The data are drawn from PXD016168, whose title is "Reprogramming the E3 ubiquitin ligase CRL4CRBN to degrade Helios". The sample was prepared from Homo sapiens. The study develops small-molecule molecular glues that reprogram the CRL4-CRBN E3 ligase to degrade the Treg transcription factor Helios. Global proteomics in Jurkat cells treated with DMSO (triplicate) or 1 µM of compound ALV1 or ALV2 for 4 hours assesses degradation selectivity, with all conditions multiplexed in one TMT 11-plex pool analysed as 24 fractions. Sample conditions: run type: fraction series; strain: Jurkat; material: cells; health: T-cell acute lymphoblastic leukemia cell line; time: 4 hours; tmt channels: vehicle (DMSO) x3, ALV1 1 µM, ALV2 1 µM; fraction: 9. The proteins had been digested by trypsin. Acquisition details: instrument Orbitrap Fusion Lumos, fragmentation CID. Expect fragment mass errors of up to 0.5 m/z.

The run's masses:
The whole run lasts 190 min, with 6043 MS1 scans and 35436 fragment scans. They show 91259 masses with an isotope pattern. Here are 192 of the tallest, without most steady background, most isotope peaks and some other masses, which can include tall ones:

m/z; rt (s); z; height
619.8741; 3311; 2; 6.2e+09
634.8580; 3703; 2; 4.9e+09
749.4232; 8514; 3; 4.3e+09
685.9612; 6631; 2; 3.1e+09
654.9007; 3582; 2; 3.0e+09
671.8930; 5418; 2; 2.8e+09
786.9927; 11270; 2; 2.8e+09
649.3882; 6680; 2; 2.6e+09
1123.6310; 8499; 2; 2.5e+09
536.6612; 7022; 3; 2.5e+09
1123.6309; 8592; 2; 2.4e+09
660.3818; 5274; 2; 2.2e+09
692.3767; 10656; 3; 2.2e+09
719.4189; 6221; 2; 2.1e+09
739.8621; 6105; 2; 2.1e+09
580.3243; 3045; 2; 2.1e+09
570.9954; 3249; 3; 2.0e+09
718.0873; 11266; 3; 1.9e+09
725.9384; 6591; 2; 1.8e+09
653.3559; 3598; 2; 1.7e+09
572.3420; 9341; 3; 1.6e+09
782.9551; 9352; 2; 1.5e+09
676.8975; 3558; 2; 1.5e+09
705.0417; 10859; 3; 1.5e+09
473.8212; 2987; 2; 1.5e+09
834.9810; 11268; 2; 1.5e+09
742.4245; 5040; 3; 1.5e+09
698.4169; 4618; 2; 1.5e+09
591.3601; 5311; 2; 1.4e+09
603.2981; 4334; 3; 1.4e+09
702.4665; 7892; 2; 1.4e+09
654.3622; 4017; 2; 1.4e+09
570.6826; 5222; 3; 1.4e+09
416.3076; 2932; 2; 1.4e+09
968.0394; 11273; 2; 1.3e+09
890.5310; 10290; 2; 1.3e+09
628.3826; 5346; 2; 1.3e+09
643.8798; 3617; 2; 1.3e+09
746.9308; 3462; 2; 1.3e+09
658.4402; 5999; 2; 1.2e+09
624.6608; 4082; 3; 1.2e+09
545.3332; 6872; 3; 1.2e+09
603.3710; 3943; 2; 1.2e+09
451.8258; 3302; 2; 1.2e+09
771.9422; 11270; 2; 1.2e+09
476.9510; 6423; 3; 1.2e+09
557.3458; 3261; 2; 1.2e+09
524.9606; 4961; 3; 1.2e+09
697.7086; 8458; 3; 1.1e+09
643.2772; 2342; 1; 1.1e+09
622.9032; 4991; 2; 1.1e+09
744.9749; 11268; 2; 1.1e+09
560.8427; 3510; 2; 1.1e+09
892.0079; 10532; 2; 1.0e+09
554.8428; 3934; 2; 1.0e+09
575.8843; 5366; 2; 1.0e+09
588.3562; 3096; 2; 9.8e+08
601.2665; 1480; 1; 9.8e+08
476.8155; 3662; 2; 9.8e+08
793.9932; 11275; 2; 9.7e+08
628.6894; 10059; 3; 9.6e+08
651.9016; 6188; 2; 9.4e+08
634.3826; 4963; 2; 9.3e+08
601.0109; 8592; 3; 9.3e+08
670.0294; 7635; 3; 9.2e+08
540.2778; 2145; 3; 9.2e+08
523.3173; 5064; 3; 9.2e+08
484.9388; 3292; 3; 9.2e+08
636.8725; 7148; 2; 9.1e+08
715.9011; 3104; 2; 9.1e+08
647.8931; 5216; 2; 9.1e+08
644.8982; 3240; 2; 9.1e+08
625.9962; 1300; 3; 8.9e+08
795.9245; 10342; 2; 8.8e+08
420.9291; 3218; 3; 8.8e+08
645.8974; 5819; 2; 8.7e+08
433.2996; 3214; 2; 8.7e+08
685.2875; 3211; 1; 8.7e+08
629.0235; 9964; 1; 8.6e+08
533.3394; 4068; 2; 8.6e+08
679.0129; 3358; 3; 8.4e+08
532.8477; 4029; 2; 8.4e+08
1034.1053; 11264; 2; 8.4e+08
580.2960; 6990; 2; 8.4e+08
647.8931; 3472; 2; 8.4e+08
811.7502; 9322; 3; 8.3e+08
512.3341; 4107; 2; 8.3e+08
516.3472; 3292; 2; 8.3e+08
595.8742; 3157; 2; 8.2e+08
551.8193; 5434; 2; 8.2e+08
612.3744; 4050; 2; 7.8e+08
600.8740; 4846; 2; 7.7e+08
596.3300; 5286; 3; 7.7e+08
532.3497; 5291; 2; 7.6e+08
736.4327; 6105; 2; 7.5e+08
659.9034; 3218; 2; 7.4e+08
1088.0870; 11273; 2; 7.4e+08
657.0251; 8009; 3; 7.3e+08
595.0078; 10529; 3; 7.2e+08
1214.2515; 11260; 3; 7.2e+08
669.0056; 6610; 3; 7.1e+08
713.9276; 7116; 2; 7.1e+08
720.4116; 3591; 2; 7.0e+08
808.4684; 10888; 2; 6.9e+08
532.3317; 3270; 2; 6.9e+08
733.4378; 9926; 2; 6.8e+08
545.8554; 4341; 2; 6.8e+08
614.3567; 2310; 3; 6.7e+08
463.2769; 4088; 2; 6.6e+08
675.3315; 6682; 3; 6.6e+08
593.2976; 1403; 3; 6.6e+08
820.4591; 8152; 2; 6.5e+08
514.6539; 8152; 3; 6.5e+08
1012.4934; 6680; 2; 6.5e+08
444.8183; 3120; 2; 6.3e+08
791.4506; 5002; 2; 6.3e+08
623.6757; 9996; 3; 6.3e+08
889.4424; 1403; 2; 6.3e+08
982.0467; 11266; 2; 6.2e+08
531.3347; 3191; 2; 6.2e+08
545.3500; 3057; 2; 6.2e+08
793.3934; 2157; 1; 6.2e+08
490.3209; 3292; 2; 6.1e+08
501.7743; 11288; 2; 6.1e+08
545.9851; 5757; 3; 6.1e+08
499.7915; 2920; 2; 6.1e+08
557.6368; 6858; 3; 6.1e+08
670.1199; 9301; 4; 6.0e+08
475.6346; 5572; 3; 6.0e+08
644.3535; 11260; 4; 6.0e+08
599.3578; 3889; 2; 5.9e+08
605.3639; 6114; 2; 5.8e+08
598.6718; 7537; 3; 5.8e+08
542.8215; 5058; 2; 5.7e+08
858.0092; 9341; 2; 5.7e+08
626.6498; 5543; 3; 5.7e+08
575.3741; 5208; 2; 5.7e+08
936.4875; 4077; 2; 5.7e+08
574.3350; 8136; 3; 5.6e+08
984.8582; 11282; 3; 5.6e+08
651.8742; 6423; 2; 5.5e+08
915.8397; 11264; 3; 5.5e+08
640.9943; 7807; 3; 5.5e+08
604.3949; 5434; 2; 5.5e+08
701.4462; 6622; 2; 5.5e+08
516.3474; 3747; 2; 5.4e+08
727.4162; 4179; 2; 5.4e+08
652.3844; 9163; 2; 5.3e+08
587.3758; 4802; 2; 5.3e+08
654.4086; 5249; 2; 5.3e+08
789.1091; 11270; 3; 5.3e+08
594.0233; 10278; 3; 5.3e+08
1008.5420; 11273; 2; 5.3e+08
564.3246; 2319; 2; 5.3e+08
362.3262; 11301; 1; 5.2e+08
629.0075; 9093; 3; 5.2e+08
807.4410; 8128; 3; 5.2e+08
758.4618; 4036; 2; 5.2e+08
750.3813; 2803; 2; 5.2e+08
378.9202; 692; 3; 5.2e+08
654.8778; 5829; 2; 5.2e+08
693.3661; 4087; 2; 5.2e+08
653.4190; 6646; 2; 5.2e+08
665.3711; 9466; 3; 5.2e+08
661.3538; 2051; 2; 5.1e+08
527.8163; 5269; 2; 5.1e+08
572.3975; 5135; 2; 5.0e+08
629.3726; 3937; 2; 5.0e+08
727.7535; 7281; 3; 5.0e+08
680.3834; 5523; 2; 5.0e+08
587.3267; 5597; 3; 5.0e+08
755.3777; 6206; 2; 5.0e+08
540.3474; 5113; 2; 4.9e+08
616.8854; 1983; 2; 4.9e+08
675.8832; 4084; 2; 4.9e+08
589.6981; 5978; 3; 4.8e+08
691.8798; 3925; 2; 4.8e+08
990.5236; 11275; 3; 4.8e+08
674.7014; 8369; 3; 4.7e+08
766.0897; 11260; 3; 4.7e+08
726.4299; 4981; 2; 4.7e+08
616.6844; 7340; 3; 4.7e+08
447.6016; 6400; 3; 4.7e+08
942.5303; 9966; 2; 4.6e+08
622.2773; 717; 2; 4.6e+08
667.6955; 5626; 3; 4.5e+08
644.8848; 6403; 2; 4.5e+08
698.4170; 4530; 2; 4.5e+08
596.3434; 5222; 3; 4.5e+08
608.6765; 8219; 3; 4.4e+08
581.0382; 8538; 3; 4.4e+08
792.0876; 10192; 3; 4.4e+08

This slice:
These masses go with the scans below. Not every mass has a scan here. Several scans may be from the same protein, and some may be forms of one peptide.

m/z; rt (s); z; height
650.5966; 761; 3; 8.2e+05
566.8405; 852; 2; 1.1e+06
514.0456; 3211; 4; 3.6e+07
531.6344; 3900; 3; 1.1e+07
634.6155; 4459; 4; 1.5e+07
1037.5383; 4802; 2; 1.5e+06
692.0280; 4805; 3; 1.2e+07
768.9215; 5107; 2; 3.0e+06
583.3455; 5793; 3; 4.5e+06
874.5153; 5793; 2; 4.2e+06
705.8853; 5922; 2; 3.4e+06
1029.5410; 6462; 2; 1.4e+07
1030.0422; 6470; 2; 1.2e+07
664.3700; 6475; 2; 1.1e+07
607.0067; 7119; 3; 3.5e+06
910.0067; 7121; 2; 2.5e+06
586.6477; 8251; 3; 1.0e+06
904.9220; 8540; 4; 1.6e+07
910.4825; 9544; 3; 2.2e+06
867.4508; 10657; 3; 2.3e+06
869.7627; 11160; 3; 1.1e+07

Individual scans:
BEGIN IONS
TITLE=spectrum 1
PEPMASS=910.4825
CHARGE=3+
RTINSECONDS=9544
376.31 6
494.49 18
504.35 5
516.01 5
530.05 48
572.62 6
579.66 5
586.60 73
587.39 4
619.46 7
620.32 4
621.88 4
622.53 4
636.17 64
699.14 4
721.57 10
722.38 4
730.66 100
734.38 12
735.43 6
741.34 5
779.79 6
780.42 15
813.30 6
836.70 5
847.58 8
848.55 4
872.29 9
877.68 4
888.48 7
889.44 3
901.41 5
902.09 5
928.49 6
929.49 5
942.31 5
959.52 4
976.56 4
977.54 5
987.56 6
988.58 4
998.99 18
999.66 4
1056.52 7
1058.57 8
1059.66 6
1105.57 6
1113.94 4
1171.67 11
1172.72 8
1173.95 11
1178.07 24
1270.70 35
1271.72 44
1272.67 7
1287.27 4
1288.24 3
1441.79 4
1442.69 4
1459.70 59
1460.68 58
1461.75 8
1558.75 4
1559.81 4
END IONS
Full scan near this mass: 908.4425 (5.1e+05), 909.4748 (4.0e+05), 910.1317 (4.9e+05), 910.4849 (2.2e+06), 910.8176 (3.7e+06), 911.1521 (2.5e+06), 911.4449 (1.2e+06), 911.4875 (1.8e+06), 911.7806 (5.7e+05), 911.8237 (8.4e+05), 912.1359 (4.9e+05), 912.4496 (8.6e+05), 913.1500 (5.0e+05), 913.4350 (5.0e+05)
Interpretation: RNIPPYFVALVPQEEELDDQK[+229.1629]
Probability correct: 0.99
Source protein: X-ray repair cross-complementing protein 6 (XRCC6, P12956)
What each peak is: 376.31 is y1, 504.35 is y2, 619.46 is y3, 734.38 is y4, 847.58 is y5, 976.56 is y6, 1105.57 is y7, 1459.70 is y10, 730.66 is y10 2+, 1558.75 is y11, 779.79 is y11 2+, 872.29 is y13 2+, 1173.95 is y18 2+, 1287.27 is y20 2+, 741.34 is b6, 888.48 is b7, 987.56 is b8, 494.49 is b8 2+, 1058.57 is b9, 530.05 is b9 2+, 1171.67 is b10, 586.60 is b10 2+, 1270.70 is b11, 636.17 is b11 2+, 877.68 is b15 2+, 998.99 is b17 2+, 1178.07 is b20 2+, 721.57 is y10-H2O 2+, 735.43 is y4 M+1, 848.55 is y5 M+1, 889.44 is b7 M+1, 988.58 is b8 M+1, 1059.66 is b9 M+1, 1172.72 is b10 M+1, 1460.68 is y10 M+1, 1559.81 is y11 M+1

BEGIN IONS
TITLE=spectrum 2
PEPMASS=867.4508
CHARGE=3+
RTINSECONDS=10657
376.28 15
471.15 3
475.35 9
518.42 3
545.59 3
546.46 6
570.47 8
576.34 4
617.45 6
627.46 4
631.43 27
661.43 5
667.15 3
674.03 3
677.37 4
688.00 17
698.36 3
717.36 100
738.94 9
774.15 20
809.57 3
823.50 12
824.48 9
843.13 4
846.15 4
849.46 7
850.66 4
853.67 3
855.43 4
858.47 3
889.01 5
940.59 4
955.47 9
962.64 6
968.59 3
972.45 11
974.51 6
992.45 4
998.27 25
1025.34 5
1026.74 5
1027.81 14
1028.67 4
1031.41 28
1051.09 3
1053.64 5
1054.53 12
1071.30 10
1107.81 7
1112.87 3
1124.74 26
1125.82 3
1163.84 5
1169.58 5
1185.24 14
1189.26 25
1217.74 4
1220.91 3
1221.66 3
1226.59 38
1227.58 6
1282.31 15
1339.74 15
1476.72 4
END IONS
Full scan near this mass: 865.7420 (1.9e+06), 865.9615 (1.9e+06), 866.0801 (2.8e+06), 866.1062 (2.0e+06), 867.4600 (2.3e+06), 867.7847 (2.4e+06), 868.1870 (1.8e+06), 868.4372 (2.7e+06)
Interpretation: [+229.1629]-QLVGPESIAHIGDVMFTGTADGR
Probability correct: 0.99
Source protein: Adipocyte plasma membrane-associated protein (APMAP, Q9HDC9)
What each peak is: 576.34 is y6, 677.37 is y7, 824.48 is y8, 955.47 is y9, 1054.53 is y10, 1169.58 is y11, 1226.59 is y12, 1339.74 is y13, 1476.72 is y14, 738.94 is y14 2+, 570.47 is b3, 627.46 is b4, 853.67 is b6, 940.59 is b7, 1053.64 is b8, 1124.74 is b9, 631.43 is b10 2+, 688.00 is b11 2+, 774.15 is b13 2+, 823.50 is b14 2+, 889.01 is b15 2+, 962.64 is b16 2+, 1185.24 is b21 2+, 661.43 is y13-H2O 2+, 1125.82 is b9 M+1, 1227.58 is y12 M+1

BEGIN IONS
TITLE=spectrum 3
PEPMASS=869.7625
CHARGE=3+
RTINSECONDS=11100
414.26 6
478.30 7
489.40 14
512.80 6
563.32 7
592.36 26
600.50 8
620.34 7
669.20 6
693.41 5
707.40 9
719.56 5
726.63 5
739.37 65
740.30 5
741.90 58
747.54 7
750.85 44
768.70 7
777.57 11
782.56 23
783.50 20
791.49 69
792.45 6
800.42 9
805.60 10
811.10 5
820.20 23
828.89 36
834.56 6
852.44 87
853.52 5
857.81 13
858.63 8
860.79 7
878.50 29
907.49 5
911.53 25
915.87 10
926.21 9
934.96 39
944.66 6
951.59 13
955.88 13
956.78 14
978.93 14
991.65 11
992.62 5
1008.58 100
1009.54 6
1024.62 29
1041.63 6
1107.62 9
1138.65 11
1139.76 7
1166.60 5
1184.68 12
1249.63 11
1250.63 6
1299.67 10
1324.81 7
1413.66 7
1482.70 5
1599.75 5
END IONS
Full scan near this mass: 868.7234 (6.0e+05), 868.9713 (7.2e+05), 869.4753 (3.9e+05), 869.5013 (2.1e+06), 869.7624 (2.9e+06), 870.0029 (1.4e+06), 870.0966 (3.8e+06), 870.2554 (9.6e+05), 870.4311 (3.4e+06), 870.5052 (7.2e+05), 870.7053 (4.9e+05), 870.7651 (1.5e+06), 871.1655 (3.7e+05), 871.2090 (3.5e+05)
Interpretation: [+229.1629]-YGLGYQLC[+57.0215]DNSVGVLFNDSTR
Probability correct: 0.99
Source protein: Serine/threonine-protein kinase PLK1 (PLK1, P53350)
What each peak is: 478.30 is y4, 592.36 is y5, 739.37 is y6, 852.44 is y7, 951.59 is y8, 1008.58 is y9, 1107.62 is y10, 563.32 is b3, 620.34 is b4, 911.53 is b6, 1024.62 is b7, 1184.68 is b8, 1299.67 is b9, 1413.66 is b10, 707.40 is b10 2+, 750.85 is b11 2+, 1599.75 is b12, 800.42 is b12 2+, 828.89 is b13 2+, 878.50 is b14 2+, 934.96 is b15 2+, 834.56 is y7-H2O, 991.65 is y9-NH3, 1482.70 is b11-H2O, 741.90 is b11-H2O 2+, 791.49 is b12-H2O 2+, 820.20 is b13-H2O 2+, 926.21 is b15-H2O 2+, 740.30 is y6 M+1, 853.52 is y7 M+1, 992.62 is y9-NH3 M+1, 1009.54 is y9 M+1

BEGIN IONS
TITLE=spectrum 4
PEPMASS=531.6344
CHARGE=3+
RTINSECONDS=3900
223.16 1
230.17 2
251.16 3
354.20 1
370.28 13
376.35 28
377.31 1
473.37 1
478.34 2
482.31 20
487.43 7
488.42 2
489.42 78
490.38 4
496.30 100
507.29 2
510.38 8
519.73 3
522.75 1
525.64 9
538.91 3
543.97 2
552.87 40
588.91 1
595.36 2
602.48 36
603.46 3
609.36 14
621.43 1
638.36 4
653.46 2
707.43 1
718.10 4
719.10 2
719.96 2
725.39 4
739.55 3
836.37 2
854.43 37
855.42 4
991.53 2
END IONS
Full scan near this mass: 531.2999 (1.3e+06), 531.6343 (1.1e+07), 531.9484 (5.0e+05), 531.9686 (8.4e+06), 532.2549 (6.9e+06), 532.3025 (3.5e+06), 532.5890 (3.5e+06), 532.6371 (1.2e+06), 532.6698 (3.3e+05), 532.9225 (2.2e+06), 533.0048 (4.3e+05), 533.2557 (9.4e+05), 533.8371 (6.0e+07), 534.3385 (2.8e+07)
Interpretation: [+229.1629]-NYMSEHLLK[+229.1629]
Probability correct: 0.99
Source protein: Serine/threonine-protein kinase PLK1 (PLK1, P53350)
What each peak is: 376.35 is y1, 489.42 is y2, 602.48 is y3, 739.55 is y4, 370.28 is y4 2+, 478.34 is y6 2+, 507.29 is b2, 638.36 is b3, 725.39 is b4, 854.43 is b5, 991.53 is b6, 496.30 is b6 2+, 552.87 is b7 2+, 609.36 is b8 2+, 836.37 is b5-H2O, 487.43 is b6-H2O 2+, 525.64 is parent-H2O 3+, 377.31 is y1 M+1, 603.46 is y3 M+1, 855.42 is b5 M+1

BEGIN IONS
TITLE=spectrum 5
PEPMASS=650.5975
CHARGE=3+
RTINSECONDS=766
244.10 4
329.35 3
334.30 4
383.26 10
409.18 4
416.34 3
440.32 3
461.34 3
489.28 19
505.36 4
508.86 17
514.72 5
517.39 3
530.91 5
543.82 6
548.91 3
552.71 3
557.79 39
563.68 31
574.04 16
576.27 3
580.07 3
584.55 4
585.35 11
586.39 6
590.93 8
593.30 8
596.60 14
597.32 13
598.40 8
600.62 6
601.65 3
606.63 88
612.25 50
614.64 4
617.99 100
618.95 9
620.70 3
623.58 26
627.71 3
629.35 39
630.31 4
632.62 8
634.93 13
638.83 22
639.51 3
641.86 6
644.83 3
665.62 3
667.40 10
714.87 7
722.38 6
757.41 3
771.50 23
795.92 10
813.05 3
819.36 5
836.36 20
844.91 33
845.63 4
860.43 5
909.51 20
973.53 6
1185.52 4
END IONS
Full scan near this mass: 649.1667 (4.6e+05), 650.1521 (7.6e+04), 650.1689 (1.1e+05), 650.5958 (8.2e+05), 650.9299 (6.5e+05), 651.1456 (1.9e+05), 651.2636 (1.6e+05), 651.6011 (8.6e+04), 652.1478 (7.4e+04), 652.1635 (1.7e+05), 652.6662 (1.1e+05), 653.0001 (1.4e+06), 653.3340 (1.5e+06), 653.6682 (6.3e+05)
Interpretation: [+229.1629]-GSSHS[+79.9663]PDHPGC[+57.0215]LM[+15.9949]EN
Probability correct: 0.98
Source protein: Snurportin-1 (SNUPN, O95149)
What each peak is: 409.18 is y3, 836.36 is y7, 973.53 is y8, 1185.52 is y10, 593.30 is y10 2+, 461.34 is b3, 489.28 is b7 2+, 557.79 is b8 2+, 634.93 is b10 2+, 714.87 is b11 2+, 771.50 is b12 2+, 844.91 is b13 2+, 563.68 is b13 3+, 909.51 is b14 2+, 244.10 is y2-H2O, 627.71 is y11-H3PO4 2+, 667.40 is b5-H3PO4, 334.30 is b5-H3PO4 2+, 440.32 is b7-H3PO4 2+, 508.86 is b8-H3PO4 2+, 597.32 is b9-H2O 2+, 795.92 is b13-H3PO4 2+, 860.43 is b14-H3PO4 2+, 574.04 is b14-H3PO4 3+, 606.63 is b9 2+ or b14 3+, 617.99 is parent-H3PO4 3+

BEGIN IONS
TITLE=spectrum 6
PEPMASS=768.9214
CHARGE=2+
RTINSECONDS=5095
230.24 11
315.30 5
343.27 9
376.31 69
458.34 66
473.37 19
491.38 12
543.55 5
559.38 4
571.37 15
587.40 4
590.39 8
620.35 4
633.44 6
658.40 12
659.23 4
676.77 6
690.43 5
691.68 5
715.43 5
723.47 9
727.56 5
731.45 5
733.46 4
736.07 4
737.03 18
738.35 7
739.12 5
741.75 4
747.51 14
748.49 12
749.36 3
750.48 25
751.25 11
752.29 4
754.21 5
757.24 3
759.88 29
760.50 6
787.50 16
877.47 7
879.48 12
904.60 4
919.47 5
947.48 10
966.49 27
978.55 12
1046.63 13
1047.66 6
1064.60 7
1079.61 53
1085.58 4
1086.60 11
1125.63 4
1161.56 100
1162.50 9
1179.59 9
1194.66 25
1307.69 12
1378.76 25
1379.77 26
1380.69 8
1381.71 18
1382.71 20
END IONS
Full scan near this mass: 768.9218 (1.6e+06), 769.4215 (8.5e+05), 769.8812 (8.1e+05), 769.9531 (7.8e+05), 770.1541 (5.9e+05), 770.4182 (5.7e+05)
Interpretation: [+229.1629]-LDLSEC[+57.0215]VDK[+229.1629]
Probability correct: 0.99
Source protein: Ankyrin repeat domain-containing protein 12 (ANKRD12, Q6UB98)
What each peak is: 376.31 is y1, 491.38 is y2, 590.39 is y3, 750.48 is y4, 879.48 is y5, 966.49 is y6, 1079.61 is y7, 1194.66 is y8, 343.27 is b1, 458.34 is b2, 571.37 is b3, 658.40 is b4, 787.50 is b5, 947.48 is b6, 1046.63 is b7, 1161.56 is b8, 473.37 is y2-H2O, 733.46 is y4-NH3, 315.30 is a1, 543.55 is a3, 919.47 is a6, 759.88 is parent-H2O 2+, 659.23 is b4 M+1, 1047.66 is b7 M+1, 1162.50 is b8 M+1

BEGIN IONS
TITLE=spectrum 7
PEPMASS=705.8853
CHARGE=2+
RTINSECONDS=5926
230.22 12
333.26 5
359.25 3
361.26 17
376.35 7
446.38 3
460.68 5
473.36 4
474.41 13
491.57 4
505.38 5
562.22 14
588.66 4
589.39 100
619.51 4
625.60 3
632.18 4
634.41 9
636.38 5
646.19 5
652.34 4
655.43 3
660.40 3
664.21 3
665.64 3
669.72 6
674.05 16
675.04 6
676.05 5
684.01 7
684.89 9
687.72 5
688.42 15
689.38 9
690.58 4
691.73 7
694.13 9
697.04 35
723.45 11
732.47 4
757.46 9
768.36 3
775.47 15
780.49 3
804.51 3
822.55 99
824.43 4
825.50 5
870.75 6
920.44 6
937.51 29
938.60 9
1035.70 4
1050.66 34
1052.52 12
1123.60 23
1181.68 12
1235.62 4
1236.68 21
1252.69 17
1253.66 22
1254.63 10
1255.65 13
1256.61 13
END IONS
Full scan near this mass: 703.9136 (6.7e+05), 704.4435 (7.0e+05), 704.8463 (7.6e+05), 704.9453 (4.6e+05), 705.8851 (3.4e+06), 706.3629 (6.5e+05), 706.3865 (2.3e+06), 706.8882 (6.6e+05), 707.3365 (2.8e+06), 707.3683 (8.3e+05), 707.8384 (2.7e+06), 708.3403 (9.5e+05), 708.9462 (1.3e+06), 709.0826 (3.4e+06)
Interpretation: [+229.1629]-MIDVSYNAIR
Probability correct: 0.99
Source protein: Protein transport protein Sec24C (SEC24C, P53992)
What each peak is: 359.25 is y3, 473.36 is y4, 636.38 is y5, 723.45 is y6, 822.55 is y7, 937.51 is y8, 1050.66 is y9, 361.26 is b1, 474.41 is b2, 589.39 is b3, 688.42 is b4, 775.47 is b5, 1052.52 is b7, 1123.60 is b8, 1236.68 is b9, 804.51 is y7-H2O, 757.46 is b5-H2O, 1035.70 is b7-NH3, 333.26 is a1, 446.38 is a2, 660.40 is a4, 697.04 is parent-H2O 2+, 689.38 is b4 M+1

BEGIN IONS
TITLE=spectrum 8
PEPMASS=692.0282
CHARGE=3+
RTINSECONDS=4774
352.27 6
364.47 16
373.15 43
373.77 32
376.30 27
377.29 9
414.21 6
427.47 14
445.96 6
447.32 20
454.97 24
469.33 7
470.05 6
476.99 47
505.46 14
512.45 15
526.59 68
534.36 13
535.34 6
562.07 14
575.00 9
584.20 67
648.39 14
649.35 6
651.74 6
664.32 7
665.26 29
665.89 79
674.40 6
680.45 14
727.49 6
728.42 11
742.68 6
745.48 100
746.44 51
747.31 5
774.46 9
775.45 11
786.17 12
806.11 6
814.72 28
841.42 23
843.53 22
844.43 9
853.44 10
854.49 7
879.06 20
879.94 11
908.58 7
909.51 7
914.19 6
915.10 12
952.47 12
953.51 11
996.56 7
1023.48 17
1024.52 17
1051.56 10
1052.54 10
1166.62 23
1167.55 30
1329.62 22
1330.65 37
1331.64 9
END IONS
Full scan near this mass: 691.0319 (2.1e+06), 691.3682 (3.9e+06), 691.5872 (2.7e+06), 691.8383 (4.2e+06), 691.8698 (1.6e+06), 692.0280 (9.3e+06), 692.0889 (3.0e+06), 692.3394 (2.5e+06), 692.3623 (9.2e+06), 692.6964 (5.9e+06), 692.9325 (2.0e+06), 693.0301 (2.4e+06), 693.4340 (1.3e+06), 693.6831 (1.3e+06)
Interpretation: [+229.1629]-AGFSGGM[+15.9949]VVDYPNSAK[+229.1629]
Probability correct: 0.99
Source protein: 18S rRNA (guanine-N(7))-methyltransferase (BUD23, O43709)
What each peak is: 376.30 is y1, 447.32 is y2, 534.36 is y3, 648.39 is y4, 745.48 is y5, 373.15 is y5 2+, 908.58 is y6, 454.97 is y6 2+, 1023.48 is y7, 512.45 is y7 2+, 562.07 is y8 2+, 505.46 is b3, 853.44 is b7, 952.47 is b8, 476.99 is b8 2+, 1051.56 is b9, 526.59 is b9 2+, 1166.62 is b10, 584.20 is b10 2+, 1329.62 is b11, 665.26 is b11 2+, 814.72 is b14 2+, 727.49 is y5-H2O, 728.42 is y5-NH3, 575.00 is b10-H2O 2+, 377.29 is y1 M+1, 535.34 is y3 M+1, 746.44 is y5 M+1, 854.49 is b7 M+1

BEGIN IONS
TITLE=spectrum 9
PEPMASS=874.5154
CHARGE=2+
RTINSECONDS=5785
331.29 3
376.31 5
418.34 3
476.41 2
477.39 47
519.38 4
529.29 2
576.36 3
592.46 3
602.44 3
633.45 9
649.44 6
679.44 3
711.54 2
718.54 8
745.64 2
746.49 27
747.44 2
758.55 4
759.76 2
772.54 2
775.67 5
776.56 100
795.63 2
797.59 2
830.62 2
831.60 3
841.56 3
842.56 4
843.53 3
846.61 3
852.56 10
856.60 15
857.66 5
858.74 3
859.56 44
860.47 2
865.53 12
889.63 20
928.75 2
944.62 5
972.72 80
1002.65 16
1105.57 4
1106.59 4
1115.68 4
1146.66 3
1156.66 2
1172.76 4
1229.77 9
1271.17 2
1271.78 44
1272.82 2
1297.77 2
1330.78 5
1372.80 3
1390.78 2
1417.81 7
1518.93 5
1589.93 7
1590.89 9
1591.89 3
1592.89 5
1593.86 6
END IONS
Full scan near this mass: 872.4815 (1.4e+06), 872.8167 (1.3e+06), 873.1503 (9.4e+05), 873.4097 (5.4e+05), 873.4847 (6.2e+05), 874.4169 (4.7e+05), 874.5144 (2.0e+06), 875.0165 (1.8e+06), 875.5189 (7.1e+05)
Interpretation: [+229.1629]-TSTGGLLLPSDTK[+229.1629]
Probability correct: 0.99
Source protein: X-ray repair cross-complementing protein 6 (XRCC6, P12956)
What each peak is: 376.31 is y1, 477.39 is y2, 592.46 is y3, 679.44 is y4, 776.56 is y5, 889.63 is y6, 1002.65 is y7, 1115.68 is y8, 1172.76 is y9, 1229.77 is y10, 1330.78 is y11, 1417.81 is y12, 331.29 is b1, 418.34 is b2, 519.38 is b3, 576.36 is b4, 633.45 is b5, 746.49 is b6, 859.56 is b7, 972.72 is b8, 1156.66 is b10, 1271.78 is b11, 1372.80 is b12, 758.55 is y5-H2O, 841.56 is b7-H2O, 842.56 is b7-NH3, 718.54 is a6, 831.60 is a7, 944.62 is a8, 865.53 is parent-H2O 2+, 747.44 is b6 M+1, 860.47 is b7 M+1, 1272.82 is b11 M+1

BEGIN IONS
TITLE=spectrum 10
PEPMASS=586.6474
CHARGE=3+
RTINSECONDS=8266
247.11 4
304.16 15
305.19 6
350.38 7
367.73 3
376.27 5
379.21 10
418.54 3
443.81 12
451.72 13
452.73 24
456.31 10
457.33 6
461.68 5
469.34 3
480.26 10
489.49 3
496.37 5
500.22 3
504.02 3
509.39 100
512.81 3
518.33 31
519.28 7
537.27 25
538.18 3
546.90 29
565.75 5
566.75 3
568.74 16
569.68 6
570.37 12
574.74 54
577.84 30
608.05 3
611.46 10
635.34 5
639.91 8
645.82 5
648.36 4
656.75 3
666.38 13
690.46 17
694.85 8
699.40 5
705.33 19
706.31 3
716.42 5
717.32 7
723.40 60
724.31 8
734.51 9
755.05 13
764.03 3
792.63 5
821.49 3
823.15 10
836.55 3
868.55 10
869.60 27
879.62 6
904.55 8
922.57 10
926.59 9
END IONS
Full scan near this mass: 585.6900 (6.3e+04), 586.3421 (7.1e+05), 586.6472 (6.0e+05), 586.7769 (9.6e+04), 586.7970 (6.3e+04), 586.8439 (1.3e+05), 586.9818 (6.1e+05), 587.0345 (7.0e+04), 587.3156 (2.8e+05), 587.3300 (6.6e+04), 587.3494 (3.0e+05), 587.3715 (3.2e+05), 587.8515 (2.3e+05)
Interpretation: [+229.1629]-YEIVSTLGEGTFGR
Probability correct: 0.99
Source protein: Dual specificity protein kinase CLK2 (CLK2, P49760)
What each peak is: 379.21 is y3, 480.26 is y4, 537.27 is y5, 666.38 is y6, 723.40 is y7, 836.55 is y8, 469.34 is y9 2+, 512.81 is y10 2+, 635.34 is b3, 734.51 is b4, 821.49 is b5, 922.57 is b6, 518.33 is b7 2+, 546.90 is b8 2+, 611.46 is b9 2+, 639.91 is b10 2+, 690.46 is b11 2+, 764.03 is b12 2+, 792.63 is b13 2+, 648.36 is y6-H2O, 705.33 is y7-H2O, 716.42 is b4-H2O, 904.55 is b6-H2O, 509.39 is b7-H2O 2+, 755.05 is b12-H2O 2+, 538.18 is y5 M+1, 724.31 is y7 M+1

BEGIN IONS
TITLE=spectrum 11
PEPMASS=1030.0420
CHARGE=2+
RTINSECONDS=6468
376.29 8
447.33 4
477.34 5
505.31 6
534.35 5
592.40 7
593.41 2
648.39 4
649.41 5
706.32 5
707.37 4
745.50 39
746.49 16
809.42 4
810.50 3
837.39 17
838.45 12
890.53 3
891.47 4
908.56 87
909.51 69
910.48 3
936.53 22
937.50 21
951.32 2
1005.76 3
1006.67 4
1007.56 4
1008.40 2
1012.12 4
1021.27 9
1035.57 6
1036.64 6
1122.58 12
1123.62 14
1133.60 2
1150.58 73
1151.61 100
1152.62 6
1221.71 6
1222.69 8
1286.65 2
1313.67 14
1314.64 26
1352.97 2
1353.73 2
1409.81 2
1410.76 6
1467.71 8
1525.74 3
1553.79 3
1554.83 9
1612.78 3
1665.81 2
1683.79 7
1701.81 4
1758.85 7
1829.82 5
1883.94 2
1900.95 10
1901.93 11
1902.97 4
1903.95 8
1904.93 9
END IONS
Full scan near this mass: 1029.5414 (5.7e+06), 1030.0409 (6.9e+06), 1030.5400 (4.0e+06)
Compared with scan 8, the neutral mass is about 14.99 Da lighter. Shared peaks include scan 8's b3, y1, y2 and y3.
Interpretation: [+229.1629]-AGFSGGMVVDYPN[+0.9840]SAK[+229.1629]
Probability correct: 0.70
Next best: [+229.1629]-AGFSGGMVVDYPNSAK[+229.1629] selected as M+1 0.15
A deamidated peptide is hard to tell from a heavier isotope of the unmodified one.
Source protein: 18S rRNA (guanine-N(7))-methyltransferase (BUD23, O43709)
What each peak is, taking the likeliest candidate: 376.29 is y1, 447.33 is y2, 534.35 is y3, 746.49 is y5, 909.51 is y6, 1123.62 is y8, 1222.69 is y9, 1353.73 is y10, 1467.71 is y12, 1554.83 is y13, 1701.81 is y14, 1758.85 is y15, 505.31 is b3, 592.40 is b4, 706.32 is b6, 837.39 is b7, 936.53 is b8, 1035.57 is b9, 1150.58 is b10, 1313.67 is b11, 1525.74 is b13, 1612.78 is b14, 1683.79 is b15, 891.47 is y6-H2O, 1006.67 is y7-H2O, 1133.60 is b10-NH3, 1665.81 is b15-H2O, 477.34 is a3, 809.42 is a7, 1122.58 is a10, 1021.27 is parent-H2O 2+, 593.41 is b4 M+1, 838.45 is b7 M+1, 910.48 is y6 M+1

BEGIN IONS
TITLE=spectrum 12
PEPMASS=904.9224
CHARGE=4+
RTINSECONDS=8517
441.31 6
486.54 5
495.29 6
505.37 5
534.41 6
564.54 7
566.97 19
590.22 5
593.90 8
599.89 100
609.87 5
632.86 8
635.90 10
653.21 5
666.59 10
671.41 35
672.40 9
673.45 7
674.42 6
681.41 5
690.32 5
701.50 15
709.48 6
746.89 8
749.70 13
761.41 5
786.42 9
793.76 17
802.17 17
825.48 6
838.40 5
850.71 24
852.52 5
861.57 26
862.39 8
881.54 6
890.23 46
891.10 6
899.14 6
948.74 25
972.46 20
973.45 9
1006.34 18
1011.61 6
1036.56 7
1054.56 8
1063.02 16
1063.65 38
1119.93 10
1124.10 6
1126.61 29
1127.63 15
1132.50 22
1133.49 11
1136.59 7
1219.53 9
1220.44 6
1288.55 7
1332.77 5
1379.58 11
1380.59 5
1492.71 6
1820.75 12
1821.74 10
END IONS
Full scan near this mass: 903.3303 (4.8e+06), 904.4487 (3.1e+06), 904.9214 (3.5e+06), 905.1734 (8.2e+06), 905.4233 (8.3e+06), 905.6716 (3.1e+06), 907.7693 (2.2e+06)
Interpretation: [+229.1629]-FQC[+57.0215]C[+57.0215]FC[+57.0215]SC[+57.0215]INDVPPQYFQHLDHTGK[+229.1629]
Probability correct: 0.99
Source protein: Protein transport protein Sec24C (SEC24C, P53992)
What each peak is: 534.41 is y3, 671.41 is y4, 786.42 is y5, 1036.56 is y7, 802.17 is y11 2+, 850.71 is y12 2+, 899.14 is y13 2+, 599.89 is y13 3+, 948.74 is y14 2+, 632.86 is y14 3+, 1006.34 is y15 2+, 1119.93 is y17 2+, 505.37 is b2, 825.48 is b4, 972.46 is b5, 1132.50 is b6, 1219.53 is b7, 1379.58 is b8, 690.32 is b8 2+, 1492.71 is b9, 861.57 is b11 2+, 1820.75 is b12, 881.54 is y6-H2O, 890.23 is y13-H2O 2+, 746.89 is y17 3+ or b9 2+, 1063.02 is y16 2+ or b15-H2O 2+, 672.40 is y4 M+1, 973.45 is b5 M+1, 1133.49 is b6 M+1, 1220.44 is b7 M+1, 1380.59 is b8 M+1, 1821.74 is b12 M+1

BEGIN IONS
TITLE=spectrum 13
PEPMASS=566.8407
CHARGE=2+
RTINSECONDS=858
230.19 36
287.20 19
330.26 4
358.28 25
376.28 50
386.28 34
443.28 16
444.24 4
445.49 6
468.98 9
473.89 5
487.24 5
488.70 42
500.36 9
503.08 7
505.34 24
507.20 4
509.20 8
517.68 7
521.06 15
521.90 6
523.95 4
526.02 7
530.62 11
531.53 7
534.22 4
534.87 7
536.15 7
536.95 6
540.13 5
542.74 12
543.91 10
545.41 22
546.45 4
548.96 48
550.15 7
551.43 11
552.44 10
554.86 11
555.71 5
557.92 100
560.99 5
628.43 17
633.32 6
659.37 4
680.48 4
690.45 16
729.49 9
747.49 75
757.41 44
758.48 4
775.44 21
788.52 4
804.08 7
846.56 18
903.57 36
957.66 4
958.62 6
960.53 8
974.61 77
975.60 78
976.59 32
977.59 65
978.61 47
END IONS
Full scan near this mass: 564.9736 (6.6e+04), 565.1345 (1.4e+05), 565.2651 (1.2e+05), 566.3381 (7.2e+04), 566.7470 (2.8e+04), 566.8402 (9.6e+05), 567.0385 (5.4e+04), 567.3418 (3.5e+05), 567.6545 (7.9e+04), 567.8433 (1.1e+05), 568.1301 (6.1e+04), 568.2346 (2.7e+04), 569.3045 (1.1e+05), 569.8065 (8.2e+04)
Interpretation: [+229.1629]-GVGGQEK[+229.1629]
Probability correct: 0.99
Source protein: Bystin (BYSL, Q13895)
What each peak is: 376.28 is y1, 505.34 is y2, 633.32 is y3, 690.45 is y4, 747.49 is y5, 846.56 is y6, 287.20 is b1, 386.28 is b2, 443.28 is b3, 500.36 is b4, 628.43 is b5, 757.41 is b6, 487.24 is y2-H2O, 358.28 is a2 or y1-H2O, 729.49 is y5-H2O or a6, 557.92 is parent-H2O 2+, 444.24 is b3 M+1, 758.48 is b6 M+1

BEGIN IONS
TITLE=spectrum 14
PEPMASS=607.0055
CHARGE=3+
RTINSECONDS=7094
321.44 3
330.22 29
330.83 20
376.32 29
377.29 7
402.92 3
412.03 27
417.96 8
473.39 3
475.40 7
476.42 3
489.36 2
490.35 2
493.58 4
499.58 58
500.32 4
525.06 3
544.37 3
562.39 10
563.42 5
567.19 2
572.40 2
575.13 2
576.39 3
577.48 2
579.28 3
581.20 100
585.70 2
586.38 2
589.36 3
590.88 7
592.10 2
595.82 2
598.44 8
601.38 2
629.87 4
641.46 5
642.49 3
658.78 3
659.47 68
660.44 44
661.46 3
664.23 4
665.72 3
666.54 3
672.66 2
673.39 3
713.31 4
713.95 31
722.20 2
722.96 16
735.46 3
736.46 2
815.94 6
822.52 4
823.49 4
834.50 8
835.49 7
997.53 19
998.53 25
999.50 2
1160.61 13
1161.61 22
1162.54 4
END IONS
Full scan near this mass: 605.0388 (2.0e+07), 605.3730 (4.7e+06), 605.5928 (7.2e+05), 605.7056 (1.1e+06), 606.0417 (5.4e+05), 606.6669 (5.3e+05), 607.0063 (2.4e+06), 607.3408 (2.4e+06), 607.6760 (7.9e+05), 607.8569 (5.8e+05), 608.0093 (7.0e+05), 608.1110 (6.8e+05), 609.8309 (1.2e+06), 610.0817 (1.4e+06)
Interpretation: [+229.1629]-NYVEVYYPSVK[+229.1629]
Probability correct: 0.99
Source protein: BEN domain-containing protein 3 (BEND3, Q5T5X7)
What each peak is: 376.32 is y1, 475.40 is y2, 562.39 is y3, 659.47 is y4, 330.22 is y4 2+, 822.52 is y5, 412.03 is y5 2+, 735.46 is b4, 834.50 is b5, 417.96 is b5 2+, 997.53 is b6, 499.58 is b6 2+, 1160.61 is b7, 581.20 is b7 2+, 544.37 is y3-H2O, 641.46 is y4-H2O, 489.36 is b2-H2O, 589.36 is b3-NH3, 377.29 is y1 M+1

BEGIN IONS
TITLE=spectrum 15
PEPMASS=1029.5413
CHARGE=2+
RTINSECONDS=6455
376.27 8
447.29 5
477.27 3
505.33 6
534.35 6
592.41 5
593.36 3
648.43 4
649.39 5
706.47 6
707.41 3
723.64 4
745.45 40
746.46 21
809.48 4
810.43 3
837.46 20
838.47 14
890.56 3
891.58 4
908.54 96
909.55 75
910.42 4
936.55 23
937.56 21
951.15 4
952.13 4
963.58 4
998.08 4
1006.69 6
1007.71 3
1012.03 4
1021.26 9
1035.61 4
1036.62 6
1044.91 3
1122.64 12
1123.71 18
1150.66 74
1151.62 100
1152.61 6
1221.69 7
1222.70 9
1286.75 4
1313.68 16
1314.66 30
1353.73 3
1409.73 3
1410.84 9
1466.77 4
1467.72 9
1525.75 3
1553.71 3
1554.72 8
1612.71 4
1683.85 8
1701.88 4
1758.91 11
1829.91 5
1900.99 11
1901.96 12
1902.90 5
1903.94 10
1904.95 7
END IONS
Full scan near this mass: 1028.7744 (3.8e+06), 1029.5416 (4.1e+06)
Relative to scan 8, the neutral mass is about 15.99 Da lighter. The peaks in common include that scan's b3, y1, y2, y3, y4, y5 and y6. Shifted by that mass: scan 8's b7 to 837.46, b8 to 936.55, b9 to 1035.61, b10 to 1150.66, b11 to 1313.68.
Interpretation: [+229.1629]-AGFSGGMVVDYPNSAK[+229.1629]
Probability correct: 0.99
Source protein: 18S rRNA (guanine-N(7))-methyltransferase (BUD23, O43709)
What each peak is: 376.27 is y1, 447.29 is y2, 534.35 is y3, 648.43 is y4, 745.45 is y5, 908.54 is y6, 1122.64 is y8, 1221.69 is y9, 1409.73 is y11, 1466.77 is y12, 1553.71 is y13, 505.33 is b3, 592.41 is b4, 649.39 is b5, 706.47 is b6, 837.46 is b7, 936.55 is b8, 1035.61 is b9, 1150.66 is b10, 1313.68 is b11, 1410.84 is b12, 890.56 is y6-H2O, 891.58 is y6-NH3, 1006.69 is y7-NH3, 1683.85 is y14-NH3, 477.27 is a3, 809.48 is a7, 707.41 is b6 M+1, 746.46 is y5 M+1, 838.47 is b7 M+1, 1007.71 is y7-NH3 M+1

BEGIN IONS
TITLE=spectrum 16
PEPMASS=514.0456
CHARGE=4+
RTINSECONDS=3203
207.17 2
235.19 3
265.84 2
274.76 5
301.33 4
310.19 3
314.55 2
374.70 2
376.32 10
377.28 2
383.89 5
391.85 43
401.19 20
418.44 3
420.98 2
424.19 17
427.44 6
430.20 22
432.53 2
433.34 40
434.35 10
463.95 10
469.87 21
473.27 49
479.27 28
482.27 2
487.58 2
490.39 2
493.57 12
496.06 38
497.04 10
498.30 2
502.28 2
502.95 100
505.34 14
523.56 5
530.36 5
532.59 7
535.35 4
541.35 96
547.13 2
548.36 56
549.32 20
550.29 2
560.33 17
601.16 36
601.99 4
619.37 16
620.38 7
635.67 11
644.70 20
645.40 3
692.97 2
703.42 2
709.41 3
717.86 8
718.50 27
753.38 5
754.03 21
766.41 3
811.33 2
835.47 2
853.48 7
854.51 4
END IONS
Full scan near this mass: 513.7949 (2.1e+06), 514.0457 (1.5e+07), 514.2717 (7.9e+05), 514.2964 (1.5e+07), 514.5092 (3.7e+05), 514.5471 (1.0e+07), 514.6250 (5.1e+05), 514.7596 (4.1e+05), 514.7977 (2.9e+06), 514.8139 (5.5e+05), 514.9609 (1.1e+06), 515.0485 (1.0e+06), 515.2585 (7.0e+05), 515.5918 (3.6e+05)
Interpretation: [+229.1629]-IERPGAHPLSFADGK[+229.1629]
Probability correct: 0.99
Source protein: E3 ubiquitin-protein ligase UHRF2 (UHRF2, Q96PU4)
What each peak is: 376.32 is y1, 433.34 is y2, 548.36 is y3, 274.76 is y3 2+, 619.37 is y4, 766.41 is y5, 532.59 is y8 2+, 391.85 is b5 2+, 496.06 is b7 2+, 644.70 is b10 2+, 430.20 is b10 3+, 717.86 is b11 2+, 479.27 is b11 3+, 753.38 is b12 2+, 502.95 is b12 3+, 541.35 is b13 3+, 560.33 is b14 3+, 530.36 is y3-H2O, 401.19 is y9 3+ or b9 3+, 601.16 is y9 2+ or b9 2+, 377.28 is y1 M+1, 434.35 is y2 M+1, 549.32 is y3 M+1, 620.38 is y4 M+1

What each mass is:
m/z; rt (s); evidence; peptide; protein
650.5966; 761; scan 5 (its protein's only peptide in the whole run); [+229.1629]-GSSHS[+79.9663]PDHPGC[+57.0215]LM[+15.9949]EN; SNUPN (rests on one peptide)
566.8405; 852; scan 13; [+229.1629]-GVGGQEK[+229.1629]; BYSL
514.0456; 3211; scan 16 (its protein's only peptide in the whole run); [+229.1629]-IERPGAHPLSFADGK[+229.1629]; UHRF2 (rests on one peptide)
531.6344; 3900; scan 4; [+229.1629]-NYMSEHLLK[+229.1629]; PLK1
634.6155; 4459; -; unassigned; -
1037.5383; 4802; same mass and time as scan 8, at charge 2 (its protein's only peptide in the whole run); [+229.1629]-AGFSGGM[+15.9949]VVDYPNSAK[+229.1629]; BUD23 (rests on one peptide)
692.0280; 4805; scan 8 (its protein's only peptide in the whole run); [+229.1629]-AGFSGGM[+15.9949]VVDYPNSAK[+229.1629]; BUD23 (rests on one peptide)
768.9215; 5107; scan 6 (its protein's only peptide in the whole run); [+229.1629]-LDLSEC[+57.0215]VDK[+229.1629]; ANKRD12 (rests on one peptide)
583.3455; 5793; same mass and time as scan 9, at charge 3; [+229.1629]-TSTGGLLLPSDTK[+229.1629]; XRCC6
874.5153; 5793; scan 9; [+229.1629]-TSTGGLLLPSDTK[+229.1629]; XRCC6
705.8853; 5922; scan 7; [+229.1629]-MIDVSYNAIR; SEC24C
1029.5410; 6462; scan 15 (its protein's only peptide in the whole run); [+229.1629]-AGFSGGMVVDYPNSAK[+229.1629]; BUD23 (rests on one peptide)
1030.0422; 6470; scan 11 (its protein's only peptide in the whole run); [+229.1629]-AGFSGGMVVDYPN[+0.9840]SAK[+229.1629] (uncertain); BUD23 (rests on one peptide)
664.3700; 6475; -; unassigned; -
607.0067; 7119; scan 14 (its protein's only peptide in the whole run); [+229.1629]-NYVEVYYPSVK[+229.1629]; BEND3 (rests on one peptide)
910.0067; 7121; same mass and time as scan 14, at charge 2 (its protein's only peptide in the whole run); [+229.1629]-NYVEVYYPSVK[+229.1629]; BEND3 (rests on one peptide)
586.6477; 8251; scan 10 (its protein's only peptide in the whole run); [+229.1629]-YEIVSTLGEGTFGR; CLK2 (rests on one peptide)
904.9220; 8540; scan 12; [+229.1629]-FQC[+57.0215]C[+57.0215]FC[+57.0215]SC[+57.0215]INDVPPQYFQHLDHTGK[+229.1629]; SEC24C
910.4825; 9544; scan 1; RNIPPYFVALVPQEEELDDQK[+229.1629]; XRCC6
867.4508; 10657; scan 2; [+229.1629]-QLVGPESIAHIGDVMFTGTADGR; APMAP
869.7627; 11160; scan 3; [+229.1629]-YGLGYQLC[+57.0215]DNSVGVLFNDSTR; PLK1

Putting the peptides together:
- Scans 1 and 9: 2 peptides of X-ray repair cross-complementing protein 6 (XRCC6, P12956). These scans cover residues 305-317 and 404-424 of its 609 residues.
- Scans 3 and 4: 2 peptides of Serine/threonine-protein kinase PLK1 (PLK1, P53350). These scans cover residues 421-441 and 484-492 of its 603 residues.
- Scans 7 and 12: 2 peptides of Protein transport protein Sec24C (SEC24C, P53992). These scans cover residues 445-469 and 507-516 of its 1094 residues.